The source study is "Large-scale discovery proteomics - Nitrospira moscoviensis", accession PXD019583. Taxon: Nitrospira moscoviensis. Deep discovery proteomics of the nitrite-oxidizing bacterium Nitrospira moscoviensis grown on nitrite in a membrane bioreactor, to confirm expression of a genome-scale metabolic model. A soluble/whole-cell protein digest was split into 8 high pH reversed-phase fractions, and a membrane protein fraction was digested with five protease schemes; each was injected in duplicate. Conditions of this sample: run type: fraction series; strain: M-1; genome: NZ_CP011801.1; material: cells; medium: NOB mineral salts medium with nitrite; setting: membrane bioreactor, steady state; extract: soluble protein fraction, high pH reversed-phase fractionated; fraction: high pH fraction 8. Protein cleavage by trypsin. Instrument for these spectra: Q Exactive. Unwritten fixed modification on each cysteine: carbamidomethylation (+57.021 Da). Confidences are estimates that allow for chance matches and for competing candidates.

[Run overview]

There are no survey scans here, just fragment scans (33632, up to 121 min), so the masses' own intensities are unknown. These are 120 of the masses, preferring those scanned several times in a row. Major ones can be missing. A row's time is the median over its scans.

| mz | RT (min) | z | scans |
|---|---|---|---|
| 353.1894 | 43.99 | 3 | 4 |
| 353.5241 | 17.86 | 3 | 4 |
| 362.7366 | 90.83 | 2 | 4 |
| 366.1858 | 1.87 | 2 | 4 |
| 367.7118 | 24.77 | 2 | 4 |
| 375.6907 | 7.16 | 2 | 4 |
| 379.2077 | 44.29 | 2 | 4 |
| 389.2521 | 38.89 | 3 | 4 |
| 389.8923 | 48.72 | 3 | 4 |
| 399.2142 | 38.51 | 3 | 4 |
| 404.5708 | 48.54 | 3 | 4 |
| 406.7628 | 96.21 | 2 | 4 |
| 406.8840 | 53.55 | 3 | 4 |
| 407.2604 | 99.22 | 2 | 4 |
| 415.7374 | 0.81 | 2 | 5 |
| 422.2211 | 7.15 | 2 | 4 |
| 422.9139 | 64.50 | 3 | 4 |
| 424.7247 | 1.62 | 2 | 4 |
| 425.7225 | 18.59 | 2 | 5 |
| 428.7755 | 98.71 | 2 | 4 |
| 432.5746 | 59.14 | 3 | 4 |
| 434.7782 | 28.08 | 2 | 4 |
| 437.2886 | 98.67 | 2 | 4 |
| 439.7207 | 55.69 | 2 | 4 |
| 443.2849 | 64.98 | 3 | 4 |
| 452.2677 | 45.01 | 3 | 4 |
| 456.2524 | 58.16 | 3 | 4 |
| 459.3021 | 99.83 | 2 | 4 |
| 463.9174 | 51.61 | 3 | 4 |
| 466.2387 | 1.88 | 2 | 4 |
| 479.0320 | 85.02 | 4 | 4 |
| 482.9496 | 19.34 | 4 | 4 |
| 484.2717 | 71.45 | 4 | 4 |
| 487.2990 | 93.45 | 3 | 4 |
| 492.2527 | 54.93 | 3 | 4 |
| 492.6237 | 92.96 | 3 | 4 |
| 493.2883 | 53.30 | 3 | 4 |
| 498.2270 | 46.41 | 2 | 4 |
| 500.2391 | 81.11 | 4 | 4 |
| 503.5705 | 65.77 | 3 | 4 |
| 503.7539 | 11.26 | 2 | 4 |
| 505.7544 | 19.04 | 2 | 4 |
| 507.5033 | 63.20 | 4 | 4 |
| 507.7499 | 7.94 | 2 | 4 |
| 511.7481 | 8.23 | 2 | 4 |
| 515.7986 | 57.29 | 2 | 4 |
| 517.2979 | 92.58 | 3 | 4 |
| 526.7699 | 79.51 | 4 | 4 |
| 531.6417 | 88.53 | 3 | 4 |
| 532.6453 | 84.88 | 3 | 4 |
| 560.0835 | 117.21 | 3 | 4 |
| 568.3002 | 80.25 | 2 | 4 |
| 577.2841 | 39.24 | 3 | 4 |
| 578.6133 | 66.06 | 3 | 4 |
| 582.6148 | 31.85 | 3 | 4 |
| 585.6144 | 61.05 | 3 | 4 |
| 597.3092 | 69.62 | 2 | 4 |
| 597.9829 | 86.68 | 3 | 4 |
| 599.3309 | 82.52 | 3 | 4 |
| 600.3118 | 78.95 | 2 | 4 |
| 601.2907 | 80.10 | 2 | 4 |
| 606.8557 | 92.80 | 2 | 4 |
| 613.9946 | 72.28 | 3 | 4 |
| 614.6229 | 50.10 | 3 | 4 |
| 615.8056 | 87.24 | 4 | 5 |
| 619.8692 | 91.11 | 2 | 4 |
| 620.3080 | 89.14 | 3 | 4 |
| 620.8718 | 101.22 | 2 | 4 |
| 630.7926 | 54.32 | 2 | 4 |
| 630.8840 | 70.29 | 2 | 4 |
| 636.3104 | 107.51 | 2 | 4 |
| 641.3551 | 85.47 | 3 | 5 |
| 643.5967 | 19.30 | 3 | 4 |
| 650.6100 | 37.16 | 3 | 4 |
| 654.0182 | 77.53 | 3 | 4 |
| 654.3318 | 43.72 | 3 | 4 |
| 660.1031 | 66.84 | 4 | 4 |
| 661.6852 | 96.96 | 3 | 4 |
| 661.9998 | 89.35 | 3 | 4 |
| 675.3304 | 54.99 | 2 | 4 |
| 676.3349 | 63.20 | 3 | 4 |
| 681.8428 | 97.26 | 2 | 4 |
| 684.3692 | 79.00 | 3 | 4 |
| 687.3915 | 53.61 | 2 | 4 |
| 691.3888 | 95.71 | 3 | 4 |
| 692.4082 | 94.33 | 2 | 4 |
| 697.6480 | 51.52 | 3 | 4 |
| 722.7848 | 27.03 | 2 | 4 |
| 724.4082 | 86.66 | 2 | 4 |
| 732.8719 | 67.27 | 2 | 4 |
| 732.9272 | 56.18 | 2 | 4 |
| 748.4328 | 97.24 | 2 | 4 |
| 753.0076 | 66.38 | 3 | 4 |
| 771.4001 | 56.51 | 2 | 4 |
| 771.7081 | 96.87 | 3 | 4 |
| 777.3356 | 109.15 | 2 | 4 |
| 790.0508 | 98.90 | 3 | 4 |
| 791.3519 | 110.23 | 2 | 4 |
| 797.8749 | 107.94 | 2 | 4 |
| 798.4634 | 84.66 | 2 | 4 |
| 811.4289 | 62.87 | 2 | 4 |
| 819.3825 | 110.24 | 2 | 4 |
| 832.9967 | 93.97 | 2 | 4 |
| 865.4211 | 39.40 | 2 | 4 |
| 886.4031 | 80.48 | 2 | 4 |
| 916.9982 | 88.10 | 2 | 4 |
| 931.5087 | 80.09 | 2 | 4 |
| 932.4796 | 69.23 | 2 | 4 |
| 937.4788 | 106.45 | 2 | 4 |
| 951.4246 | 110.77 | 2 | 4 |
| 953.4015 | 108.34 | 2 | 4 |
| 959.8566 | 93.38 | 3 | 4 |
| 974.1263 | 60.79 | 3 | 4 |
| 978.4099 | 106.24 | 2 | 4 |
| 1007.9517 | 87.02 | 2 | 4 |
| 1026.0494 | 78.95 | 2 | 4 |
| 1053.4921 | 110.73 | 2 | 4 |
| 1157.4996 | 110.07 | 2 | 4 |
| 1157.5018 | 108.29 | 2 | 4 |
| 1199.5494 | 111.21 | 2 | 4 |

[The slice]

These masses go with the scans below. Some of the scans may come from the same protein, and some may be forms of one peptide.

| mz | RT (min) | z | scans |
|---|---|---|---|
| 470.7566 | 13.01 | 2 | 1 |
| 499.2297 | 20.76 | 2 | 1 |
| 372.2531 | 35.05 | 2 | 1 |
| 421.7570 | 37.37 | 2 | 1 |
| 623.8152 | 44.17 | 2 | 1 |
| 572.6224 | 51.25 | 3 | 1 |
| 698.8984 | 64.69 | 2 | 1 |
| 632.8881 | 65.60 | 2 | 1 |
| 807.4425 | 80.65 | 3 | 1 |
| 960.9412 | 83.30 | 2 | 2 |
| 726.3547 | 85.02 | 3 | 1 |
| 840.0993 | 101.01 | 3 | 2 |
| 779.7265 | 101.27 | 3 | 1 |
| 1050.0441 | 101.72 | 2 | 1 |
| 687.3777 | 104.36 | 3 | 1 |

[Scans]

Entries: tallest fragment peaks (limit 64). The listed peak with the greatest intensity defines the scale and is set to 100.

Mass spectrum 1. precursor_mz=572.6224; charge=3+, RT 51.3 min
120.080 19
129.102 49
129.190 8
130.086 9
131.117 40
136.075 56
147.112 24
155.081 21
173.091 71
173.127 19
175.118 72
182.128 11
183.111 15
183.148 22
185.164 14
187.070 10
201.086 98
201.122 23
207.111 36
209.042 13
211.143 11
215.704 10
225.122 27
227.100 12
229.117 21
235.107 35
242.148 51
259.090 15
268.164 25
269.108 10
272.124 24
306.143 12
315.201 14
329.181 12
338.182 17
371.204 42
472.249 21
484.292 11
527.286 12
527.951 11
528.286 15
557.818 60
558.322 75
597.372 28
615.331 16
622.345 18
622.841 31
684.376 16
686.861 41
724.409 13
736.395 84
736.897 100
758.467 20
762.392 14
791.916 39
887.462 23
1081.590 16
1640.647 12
Top hit: AEAYAEAGADAVLIHSK
ID confidence: strong, 90%
Ions assigned:
ion	m/z
y1 +K	147.112
y3 +HS	371.204
y4 +I	484.292
y5 +L	597.372
y11	1081.590
b2 +AE	201.086
b3 +A	272.124
y1-H2O	129.102
y1-NH3	130.086
a2	173.091
int AYA	306.143
int IHS	338.182
imm(Y)	136.075

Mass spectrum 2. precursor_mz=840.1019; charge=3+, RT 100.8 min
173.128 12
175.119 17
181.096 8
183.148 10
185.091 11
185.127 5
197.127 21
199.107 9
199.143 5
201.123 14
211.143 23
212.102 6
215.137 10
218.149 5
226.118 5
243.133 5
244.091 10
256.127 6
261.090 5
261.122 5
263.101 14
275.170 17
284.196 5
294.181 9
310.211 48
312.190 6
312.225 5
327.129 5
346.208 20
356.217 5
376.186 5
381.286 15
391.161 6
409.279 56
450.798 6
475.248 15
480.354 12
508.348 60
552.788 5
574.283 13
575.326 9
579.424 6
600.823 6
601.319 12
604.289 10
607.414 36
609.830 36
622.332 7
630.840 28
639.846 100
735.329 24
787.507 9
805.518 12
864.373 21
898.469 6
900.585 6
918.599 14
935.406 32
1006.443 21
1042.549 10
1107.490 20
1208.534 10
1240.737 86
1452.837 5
Top hit: VPLVVVPTIFDQTTAAEMEEAGAK with an M+2 precursor
ID confidence: very strong, 99%
Ions assigned:
ion	m/z
y2 +AK	218.149
y3 +G	275.170
y4 +A	346.208
y5 +E	475.248
y6 +E	604.289
y7 +M	735.329
y8 +E	864.373
y9 +A	935.406
y10 +A	1006.443
y11 +T	1107.490
y12 +T	1208.534
b2 +VP	197.127
b3 +L	310.211
b4 +V	409.279
b5 +V	508.348
b6 +V	607.414
b8 +PT	805.518
b9 +I	918.599
y2-NH3	201.123
b8-H2O	787.507
b9-H2O	900.585
a4	381.286
a5	480.354
a6	579.424
int PT-H2O	181.096
int PL-CO	183.148
int PT	199.107
int VV	199.143
int PL	211.143
int TI	215.137
int DQ	244.091
int EM	261.090
int FD	263.101
int PTI-H2O	294.181
int PTI	312.190
int LVV	312.225
int IFD	376.186
int FDQ	391.161
int PTIFD	574.283

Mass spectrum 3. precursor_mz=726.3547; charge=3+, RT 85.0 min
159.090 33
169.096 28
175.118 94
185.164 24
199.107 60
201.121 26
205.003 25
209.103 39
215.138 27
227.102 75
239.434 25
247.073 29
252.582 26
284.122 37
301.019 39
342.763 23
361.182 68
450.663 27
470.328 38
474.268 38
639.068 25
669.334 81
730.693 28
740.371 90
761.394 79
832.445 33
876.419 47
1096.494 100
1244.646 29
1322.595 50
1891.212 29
Top hit: AHEFIAALPEGYDTWIGER with an M+2 precursor
ID confidence: very strong, 99%
Ions assigned:
ion	m/z
y1 +R	175.118
y3 +GE	361.182
y4 +I	474.268
y6 +TW	761.394
y7 +D	876.419
y9 +GY	1096.494
y11 +PE	1322.595
b2 +AH	209.103
b6	669.334
b7 +A	740.371
int PE-CO	199.107
int PE	227.102
int PEG	284.122
imm(W)	159.090

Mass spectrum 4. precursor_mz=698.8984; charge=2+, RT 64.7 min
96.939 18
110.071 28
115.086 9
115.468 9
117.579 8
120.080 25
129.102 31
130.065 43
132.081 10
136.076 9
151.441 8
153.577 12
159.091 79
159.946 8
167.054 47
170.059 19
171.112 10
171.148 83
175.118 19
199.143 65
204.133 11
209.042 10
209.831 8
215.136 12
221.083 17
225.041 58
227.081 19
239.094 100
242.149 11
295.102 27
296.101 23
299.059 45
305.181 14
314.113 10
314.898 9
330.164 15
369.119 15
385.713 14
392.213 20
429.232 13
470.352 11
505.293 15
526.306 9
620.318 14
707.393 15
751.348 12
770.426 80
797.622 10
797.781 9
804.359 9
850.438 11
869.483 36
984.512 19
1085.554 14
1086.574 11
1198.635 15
Top hit: VVLTDVPFHLTR
ID confidence: very strong, 99%
Ions assigned:
ion	m/z
y1 +R	175.118
y4 +HLT	526.306
y6 +PF	770.426
y6++	385.713
y7 +V	869.483
y8 +D	984.512
y9 +T	1085.554
y10 +L	1198.635
b2 +VV	199.143
a2	171.148
int LTD	330.164
int VLTD	429.232
imm(H)	110.071
imm(F)	120.080

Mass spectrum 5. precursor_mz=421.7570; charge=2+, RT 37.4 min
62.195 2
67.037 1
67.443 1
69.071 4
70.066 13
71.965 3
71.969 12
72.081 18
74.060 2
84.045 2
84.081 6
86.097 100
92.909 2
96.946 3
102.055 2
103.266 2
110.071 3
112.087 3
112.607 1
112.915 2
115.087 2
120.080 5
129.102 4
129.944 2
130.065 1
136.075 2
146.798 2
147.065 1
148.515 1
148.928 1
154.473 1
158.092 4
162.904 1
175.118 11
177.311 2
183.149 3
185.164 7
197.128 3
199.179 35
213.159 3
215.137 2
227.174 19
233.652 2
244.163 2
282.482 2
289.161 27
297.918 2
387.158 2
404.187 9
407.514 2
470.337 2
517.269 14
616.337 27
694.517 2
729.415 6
Top hit: ILVLDGGR
ID confidence: very strong, 99%
Ions assigned:
ion	m/z
y1 +R	175.118
y3 +GG	289.161
y4 +D	404.187
y5 +L	517.269
y6 +V	616.337
y7 +L	729.415
b2 +IL	227.174
y1-NH3	158.092
y4-NH3	387.158
a2	199.179
int LV-CO	185.164
int LV	213.159
imm(V)	72.081
imm(L/I)	86.097
imm(R-NH3)	112.087

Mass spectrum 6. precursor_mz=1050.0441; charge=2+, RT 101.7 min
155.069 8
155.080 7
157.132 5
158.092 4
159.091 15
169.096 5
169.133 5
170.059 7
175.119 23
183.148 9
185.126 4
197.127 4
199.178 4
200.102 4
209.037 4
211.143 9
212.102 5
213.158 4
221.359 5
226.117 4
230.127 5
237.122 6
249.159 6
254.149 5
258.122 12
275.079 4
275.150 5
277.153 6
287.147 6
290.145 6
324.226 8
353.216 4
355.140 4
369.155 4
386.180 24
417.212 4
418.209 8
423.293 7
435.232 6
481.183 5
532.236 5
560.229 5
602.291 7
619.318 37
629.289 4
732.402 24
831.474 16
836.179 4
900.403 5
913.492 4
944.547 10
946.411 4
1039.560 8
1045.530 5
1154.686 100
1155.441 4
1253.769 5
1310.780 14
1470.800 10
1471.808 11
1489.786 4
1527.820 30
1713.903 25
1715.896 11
Top hit: WAQWGCGVPLIVLPSPYR
ID confidence: very strong, 99%
Ions assigned:
ion	m/z
y1 +R	175.119
y3 +PY	435.232
y5 +PS	619.318
y6 +L	732.402
y7 +V	831.474
y8 +I	944.547
y10 +PL	1154.686
y11 +V	1253.769
y12 +G	1310.780
y13 +C	1470.800
y14 +G	1527.820
y15 +W	1713.903
b2 +WA	258.122
b3 +Q	386.180
b5 +WG	629.289
y1-NH3	158.092
y3-NH3	418.209
y5-NH3	602.291
b3-NH3	369.155
a2	230.127
int VP-CO	169.133
int PL-CO	183.148
int VP	197.127
int AQ	200.102
int PL	211.143
int IV	213.158
int GVP	254.149
int GCG	275.079
int PLI	324.226
int VPLI	423.293
imm(W)	159.091
y13 M+1	1471.808

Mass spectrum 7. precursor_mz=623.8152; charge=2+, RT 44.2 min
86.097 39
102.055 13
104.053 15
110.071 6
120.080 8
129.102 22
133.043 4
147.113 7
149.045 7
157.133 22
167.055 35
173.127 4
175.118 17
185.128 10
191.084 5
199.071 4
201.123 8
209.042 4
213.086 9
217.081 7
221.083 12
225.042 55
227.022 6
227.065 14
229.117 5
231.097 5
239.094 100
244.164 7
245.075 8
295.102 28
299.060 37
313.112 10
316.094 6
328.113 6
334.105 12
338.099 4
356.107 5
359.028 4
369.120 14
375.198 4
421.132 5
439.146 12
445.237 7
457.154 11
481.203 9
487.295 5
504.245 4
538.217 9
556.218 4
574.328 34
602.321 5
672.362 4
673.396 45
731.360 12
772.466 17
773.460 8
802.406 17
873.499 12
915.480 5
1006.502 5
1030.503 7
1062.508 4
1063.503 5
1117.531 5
Top hit: EDETVVSQLAR
ID confidence: very strong, 99%
Ions assigned:
ion	m/z
y1 +R	175.118
y4 +QLA	487.295
y5 +S	574.328
y6 +V	673.396
y7 +V	772.466
y8 +T	873.499
b2 +ED	245.075
b2-H2O	227.065
b3-H2O	356.107
b4-H2O	457.154
b5-H2O	556.218
a1	102.055
a2	217.081
imm(L/I)	86.097
Apparently also in the isolation window: MSDLAENIAER, charge 2, m/z 624.80; its peaks: b3 334.105, y3 375.198, y5 602.321, y6 731.360, y7 802.406, y8 915.480

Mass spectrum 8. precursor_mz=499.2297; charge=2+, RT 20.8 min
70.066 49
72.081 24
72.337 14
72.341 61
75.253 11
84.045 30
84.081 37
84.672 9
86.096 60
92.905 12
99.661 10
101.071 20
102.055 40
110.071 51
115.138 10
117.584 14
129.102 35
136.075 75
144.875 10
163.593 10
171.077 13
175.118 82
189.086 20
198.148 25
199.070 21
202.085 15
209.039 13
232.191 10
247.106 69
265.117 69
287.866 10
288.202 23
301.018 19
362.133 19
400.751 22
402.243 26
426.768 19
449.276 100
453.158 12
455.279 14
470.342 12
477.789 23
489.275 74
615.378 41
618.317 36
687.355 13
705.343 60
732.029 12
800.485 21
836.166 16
Top hit: EYSESNLR
ID confidence: very strong, 99%
Ions assigned:
ion	m/z
y1 +R	175.118
y2 +L	288.202
y3 +N	402.243
y4 +S	489.275
y5 +E	618.317
y6 +S	705.343
b3-H2O	362.133
a1	102.055
a2	265.117
imm(E-H2O)	84.045
imm(L/I)	86.096
imm(Y)	136.075

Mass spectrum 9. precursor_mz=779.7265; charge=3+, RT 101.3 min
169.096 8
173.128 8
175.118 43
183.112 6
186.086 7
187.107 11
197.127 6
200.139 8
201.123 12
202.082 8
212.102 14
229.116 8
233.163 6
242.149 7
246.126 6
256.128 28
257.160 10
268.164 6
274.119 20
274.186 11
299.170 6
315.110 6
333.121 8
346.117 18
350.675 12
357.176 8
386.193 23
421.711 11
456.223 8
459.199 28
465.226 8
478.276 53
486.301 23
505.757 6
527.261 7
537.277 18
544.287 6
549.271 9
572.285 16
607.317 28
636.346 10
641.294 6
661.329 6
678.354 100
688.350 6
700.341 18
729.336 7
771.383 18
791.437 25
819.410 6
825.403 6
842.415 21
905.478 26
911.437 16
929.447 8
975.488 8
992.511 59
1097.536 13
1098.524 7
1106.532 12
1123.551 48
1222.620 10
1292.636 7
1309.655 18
Top hit: LCGQIQAASVSVMSNIAEGFVR
ID confidence: very strong, 99%
Ions assigned:
ion	m/z
y1 +R	175.118
y2 +V	274.186
y4 +GF	478.276
y5 +E	607.317
y6 +A	678.354
y7 +I	791.437
y8 +N	905.478
y9 +S	992.511
y10 +M	1123.551
y11 +V	1222.620
y12 +S	1309.655
y16++	819.410
b2 +LC	274.119
b4 +GQ	459.199
b5 +I	572.285
b6 +Q	700.341
b7 +A	771.383
b8 +A	842.415
b9 +S	929.447
y2-NH3	257.160
y6-NH3	661.329
y9-NH3	975.488
y10-NH3	1106.532
b9-H2O	911.437
b11-H2O	1097.536
b11-NH3	1098.524
a2	246.126
a5	544.287
int SV-H2O	169.096
int GQ	186.086
int SV	187.107
int SN	202.082
int QI	242.149
int GQI	299.170
int MSN-H2O	315.110
int MSN	333.121
int CGQ	346.117

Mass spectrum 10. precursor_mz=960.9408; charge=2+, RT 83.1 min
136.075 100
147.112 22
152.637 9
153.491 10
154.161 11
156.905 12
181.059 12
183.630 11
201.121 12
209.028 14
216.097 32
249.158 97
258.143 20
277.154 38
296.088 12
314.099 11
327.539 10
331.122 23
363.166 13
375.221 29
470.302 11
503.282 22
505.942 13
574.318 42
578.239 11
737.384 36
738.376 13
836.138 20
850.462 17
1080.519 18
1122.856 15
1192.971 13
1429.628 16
Top hit: YLSQDSFDDIYAQVEK
ID confidence: very strong, 99%
Ions assigned:
ion	m/z
y1 +K	147.112
y3 +VE	375.221
y4 +Q	503.282
y5 +A	574.318
y6 +Y	737.384
y7 +I	850.462
y9 +DD	1080.519
y12 +DSF	1429.628
b2 +YL	277.154
y2-H2O	258.143
a2	249.158
int LS	201.121
int SQ	216.097
int SQD	331.122
int YAQ	363.166
imm(Y)	136.075

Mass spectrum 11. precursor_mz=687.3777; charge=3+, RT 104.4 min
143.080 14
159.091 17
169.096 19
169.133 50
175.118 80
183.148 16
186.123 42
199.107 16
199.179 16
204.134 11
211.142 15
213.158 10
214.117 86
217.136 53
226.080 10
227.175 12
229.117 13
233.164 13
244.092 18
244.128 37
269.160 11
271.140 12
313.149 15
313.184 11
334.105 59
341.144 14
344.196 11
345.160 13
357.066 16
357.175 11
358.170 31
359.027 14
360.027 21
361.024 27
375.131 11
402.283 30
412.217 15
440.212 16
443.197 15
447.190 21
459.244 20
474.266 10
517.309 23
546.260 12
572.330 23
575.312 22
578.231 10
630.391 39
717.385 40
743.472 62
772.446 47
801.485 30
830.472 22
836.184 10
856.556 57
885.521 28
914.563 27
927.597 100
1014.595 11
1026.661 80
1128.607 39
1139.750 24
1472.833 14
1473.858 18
Top hit: SGVNVMSDMLVAILLDVKR
ID confidence: very strong, 99%
Ions assigned:
ion	m/z
y1 +R	175.118
y3 +VK	402.283
y4 +D	517.309
y5 +L	630.391
y6 +L	743.472
y7 +I	856.556
y8 +A	927.597
y9 +V	1026.661
y10 +L	1139.750
y13 +SDM	1472.833
b3 +SGV	244.128
b4 +N	358.170
b4-NH3	341.144
b5-NH3	440.212
int GVN	271.140
int VNV	313.184
int MSD	334.105
int MLV	344.196
int NVM	345.160
int SDML	447.190

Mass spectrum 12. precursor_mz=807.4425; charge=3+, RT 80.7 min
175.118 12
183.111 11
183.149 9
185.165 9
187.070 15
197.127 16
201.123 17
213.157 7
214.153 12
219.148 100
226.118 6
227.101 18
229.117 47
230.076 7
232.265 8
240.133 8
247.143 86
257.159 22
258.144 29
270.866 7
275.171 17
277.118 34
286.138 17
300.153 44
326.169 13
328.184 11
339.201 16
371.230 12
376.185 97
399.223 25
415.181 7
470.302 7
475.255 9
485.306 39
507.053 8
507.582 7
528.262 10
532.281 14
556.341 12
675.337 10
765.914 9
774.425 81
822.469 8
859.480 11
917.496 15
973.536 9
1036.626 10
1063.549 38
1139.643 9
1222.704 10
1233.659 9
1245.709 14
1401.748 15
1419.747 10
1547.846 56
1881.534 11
Top hit: VFEVLDAVPEVADRPGAVAPIQK
ID confidence: strong, 90%
Ions assigned:
ion	m/z
y2 +QK	275.171
y4 +PI	485.306
y5 +A	556.341
y10	1036.626
y15	1547.846
y15++	774.425
y17++ +AV	859.480
y19++ +LD	973.536
b2 +VF	247.143
b3 +E	376.185
b4 +V	475.255
y2-H2O	257.159
y2-NH3	258.144
y3-NH3	371.230
y15-NH3++	765.914
a2	219.148
int VL-CO	185.165
int DA	187.070
int VP	197.127
int EV-CO	201.123
int VL	213.157
int PGA	226.118
int PE	227.101
int EV	229.117
int FE	277.118
int DAV	286.138
int LDA	300.153
int VPE	326.169
int VLD	328.184
int PIQ	339.201
int VLDA	399.223
int EVAD	415.181

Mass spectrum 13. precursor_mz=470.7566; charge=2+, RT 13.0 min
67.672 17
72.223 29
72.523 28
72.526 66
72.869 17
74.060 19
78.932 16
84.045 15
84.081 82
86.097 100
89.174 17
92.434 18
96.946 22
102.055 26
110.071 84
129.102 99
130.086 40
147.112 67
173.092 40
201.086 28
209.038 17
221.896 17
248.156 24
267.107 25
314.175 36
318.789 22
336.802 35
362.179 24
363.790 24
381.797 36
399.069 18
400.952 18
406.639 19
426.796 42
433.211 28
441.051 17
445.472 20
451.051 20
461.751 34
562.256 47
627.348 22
Top hit: EALHELTK
ID confidence: strong, 95%
Ions assigned:
ion	m/z
y1 +K	147.112
y2 +T	248.156
y5 +HEL	627.348
b2 +EA	201.086
b3 +L	314.175
y1-H2O	129.102
y1-NH3	130.086
b4-H2O	433.211
b5-H2O	562.256
a1	102.055
a2	173.092
precursor-H2O++	461.751
int HE	267.107
imm(T)	74.060
imm(E-H2O)	84.045
imm(K-NH3)	84.081
imm(L/I)	86.097
imm(H)	110.071

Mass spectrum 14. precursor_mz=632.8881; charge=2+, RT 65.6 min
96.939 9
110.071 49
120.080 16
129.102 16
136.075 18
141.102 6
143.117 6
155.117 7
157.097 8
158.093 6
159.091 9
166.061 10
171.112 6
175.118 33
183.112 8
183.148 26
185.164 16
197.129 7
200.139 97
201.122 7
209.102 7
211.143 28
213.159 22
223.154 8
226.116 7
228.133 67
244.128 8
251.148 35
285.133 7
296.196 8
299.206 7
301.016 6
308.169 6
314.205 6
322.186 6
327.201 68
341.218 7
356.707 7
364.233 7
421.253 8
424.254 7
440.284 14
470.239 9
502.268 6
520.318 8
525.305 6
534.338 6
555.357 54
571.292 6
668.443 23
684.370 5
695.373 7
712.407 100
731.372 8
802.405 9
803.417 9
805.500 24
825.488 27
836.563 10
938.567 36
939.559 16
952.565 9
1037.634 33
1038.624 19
Top hit: NIVIIPIGGVNR
ID confidence: very strong, 99%
Ions assigned:
ion	m/z
y1 +R	175.118
y5	502.268
y7 +PI	712.407
y7++	356.707
y8 +I	825.488
y9 +I	938.567
y10 +V	1037.634
b2 +NI	228.133
b3 +V	327.201
b4 +I	440.284
y1-NH3	158.093
y7-NH3	695.373
a2	200.139
a3	299.206
int IG-CO	143.117
int IG	171.112
int IP-CO	183.148
int IV-CO	185.164
int IP	211.143
int IV	213.159
int PIGGV	424.254
Apparently also in the isolation window: VGSAFHLPLLGR, charge 2, m/z 633.87; its peaks: b2 157.097, b3 244.128, y5 555.357, y6 668.443, y7 805.500, y8 952.565

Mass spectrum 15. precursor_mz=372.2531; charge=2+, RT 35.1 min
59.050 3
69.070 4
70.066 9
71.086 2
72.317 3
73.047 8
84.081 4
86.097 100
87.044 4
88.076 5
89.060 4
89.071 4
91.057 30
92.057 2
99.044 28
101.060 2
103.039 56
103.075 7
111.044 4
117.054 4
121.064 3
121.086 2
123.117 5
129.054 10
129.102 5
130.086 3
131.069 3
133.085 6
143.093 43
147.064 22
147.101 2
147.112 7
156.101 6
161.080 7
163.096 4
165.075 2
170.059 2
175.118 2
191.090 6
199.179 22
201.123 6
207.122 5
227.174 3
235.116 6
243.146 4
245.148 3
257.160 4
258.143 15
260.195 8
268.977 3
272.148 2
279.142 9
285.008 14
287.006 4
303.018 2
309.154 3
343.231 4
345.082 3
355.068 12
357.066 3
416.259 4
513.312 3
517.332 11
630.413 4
Top hit: IISGLIK
ID confidence: strong, 90%
Ions assigned:
ion	m/z
y1 +K	147.112
y2 +I	260.195
y5 +SGL	517.332
y6 +I	630.413
b2 +II	227.174
y1-H2O	129.102
y1-NH3	130.086
a2	199.179
int ISG	258.143
imm(K-NH3)	84.081
imm(L/I)	86.097

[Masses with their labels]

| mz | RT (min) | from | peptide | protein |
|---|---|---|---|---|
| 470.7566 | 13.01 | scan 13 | EALHELTK | Multidrug resistance ABC transporter ATP-binding and permease (A0A0K2GDZ0) |
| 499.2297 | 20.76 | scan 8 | EYSESNLR | Multidrug resistance ABC transporter ATP-binding and permease (A0A0K2GDZ0) |
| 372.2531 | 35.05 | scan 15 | IISGLIK | S23 ribosomal protein (A0A0K2GG34) |
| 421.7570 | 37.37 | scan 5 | ILVLDGGR | Multidrug resistance ABC transporter ATP-binding and permease (A0A0K2GDZ0) |
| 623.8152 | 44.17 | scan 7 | EDETVVSQLAR | ydaO |
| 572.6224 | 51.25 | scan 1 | AEAYAEAGADAVLIHSK | pepM |
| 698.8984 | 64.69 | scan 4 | VVLTDVPFHLTR | ydaO |
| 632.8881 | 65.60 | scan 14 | NIVIIPIGGVNR | ydaO |
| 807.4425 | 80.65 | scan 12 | VFEVLDAVPEVADRPGAVAPIQK | Multidrug resistance ABC transporter ATP-binding and permease (A0A0K2GDZ0) |
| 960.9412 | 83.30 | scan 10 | YLSQDSFDDIYAQVEK | S23 ribosomal protein (A0A0K2GG34) |
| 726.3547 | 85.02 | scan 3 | AHEFIAALPEGYDTWIGER with an M+2 precursor | Multidrug resistance ABC transporter ATP-binding and permease (A0A0K2GDZ0) |
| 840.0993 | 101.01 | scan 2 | VPLVVVPTIFDQTTAAEMEEAGAK with an M+2 precursor | pepM |
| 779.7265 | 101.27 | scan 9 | LCGQIQAASVSVMSNIAEGFVR | S23 ribosomal protein (A0A0K2GG34) |
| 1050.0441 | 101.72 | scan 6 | WAQWGCGVPLIVLPSPYR | ydaO |
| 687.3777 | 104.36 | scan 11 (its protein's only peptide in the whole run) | SGVNVMSDMLVAILLDVKR | Putative C4-dicarboxylate transport protein (A0A0K2GBF9) (rests on one peptide) |

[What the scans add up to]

- Scans 1 and 2: 2 peptides of Phosphoenolpyruvate mutase (pepM, A0A0K2G853). These scans cover residues 173-189 and 207-230 of its 559 residues.
- Scans 3, 5, 8, 12 and 13: 5 peptides of Multidrug resistance ABC transporter ATP-binding and permease (NITMOv2_2407, A0A0K2GDZ0). These scans cover residues 227-234, 309-331, 451-469, 513-520 and 540-547 of its 574 residues.
- Scans 4, 6, 7 and 14: 4 peptides of Putative amino acid permease YdaO (ydaO, A0A0K2GGT7). These scans cover residues 278-288, 473-484, 519-536 and 593-604 of its 604 residues.
- Scans 9, 10 and 15: 3 peptides of S23 ribosomal protein (NITMOv2_3511, A0A0K2GG34). These scans cover residues 38-59, 91-106 and 110-116 of its 126 residues.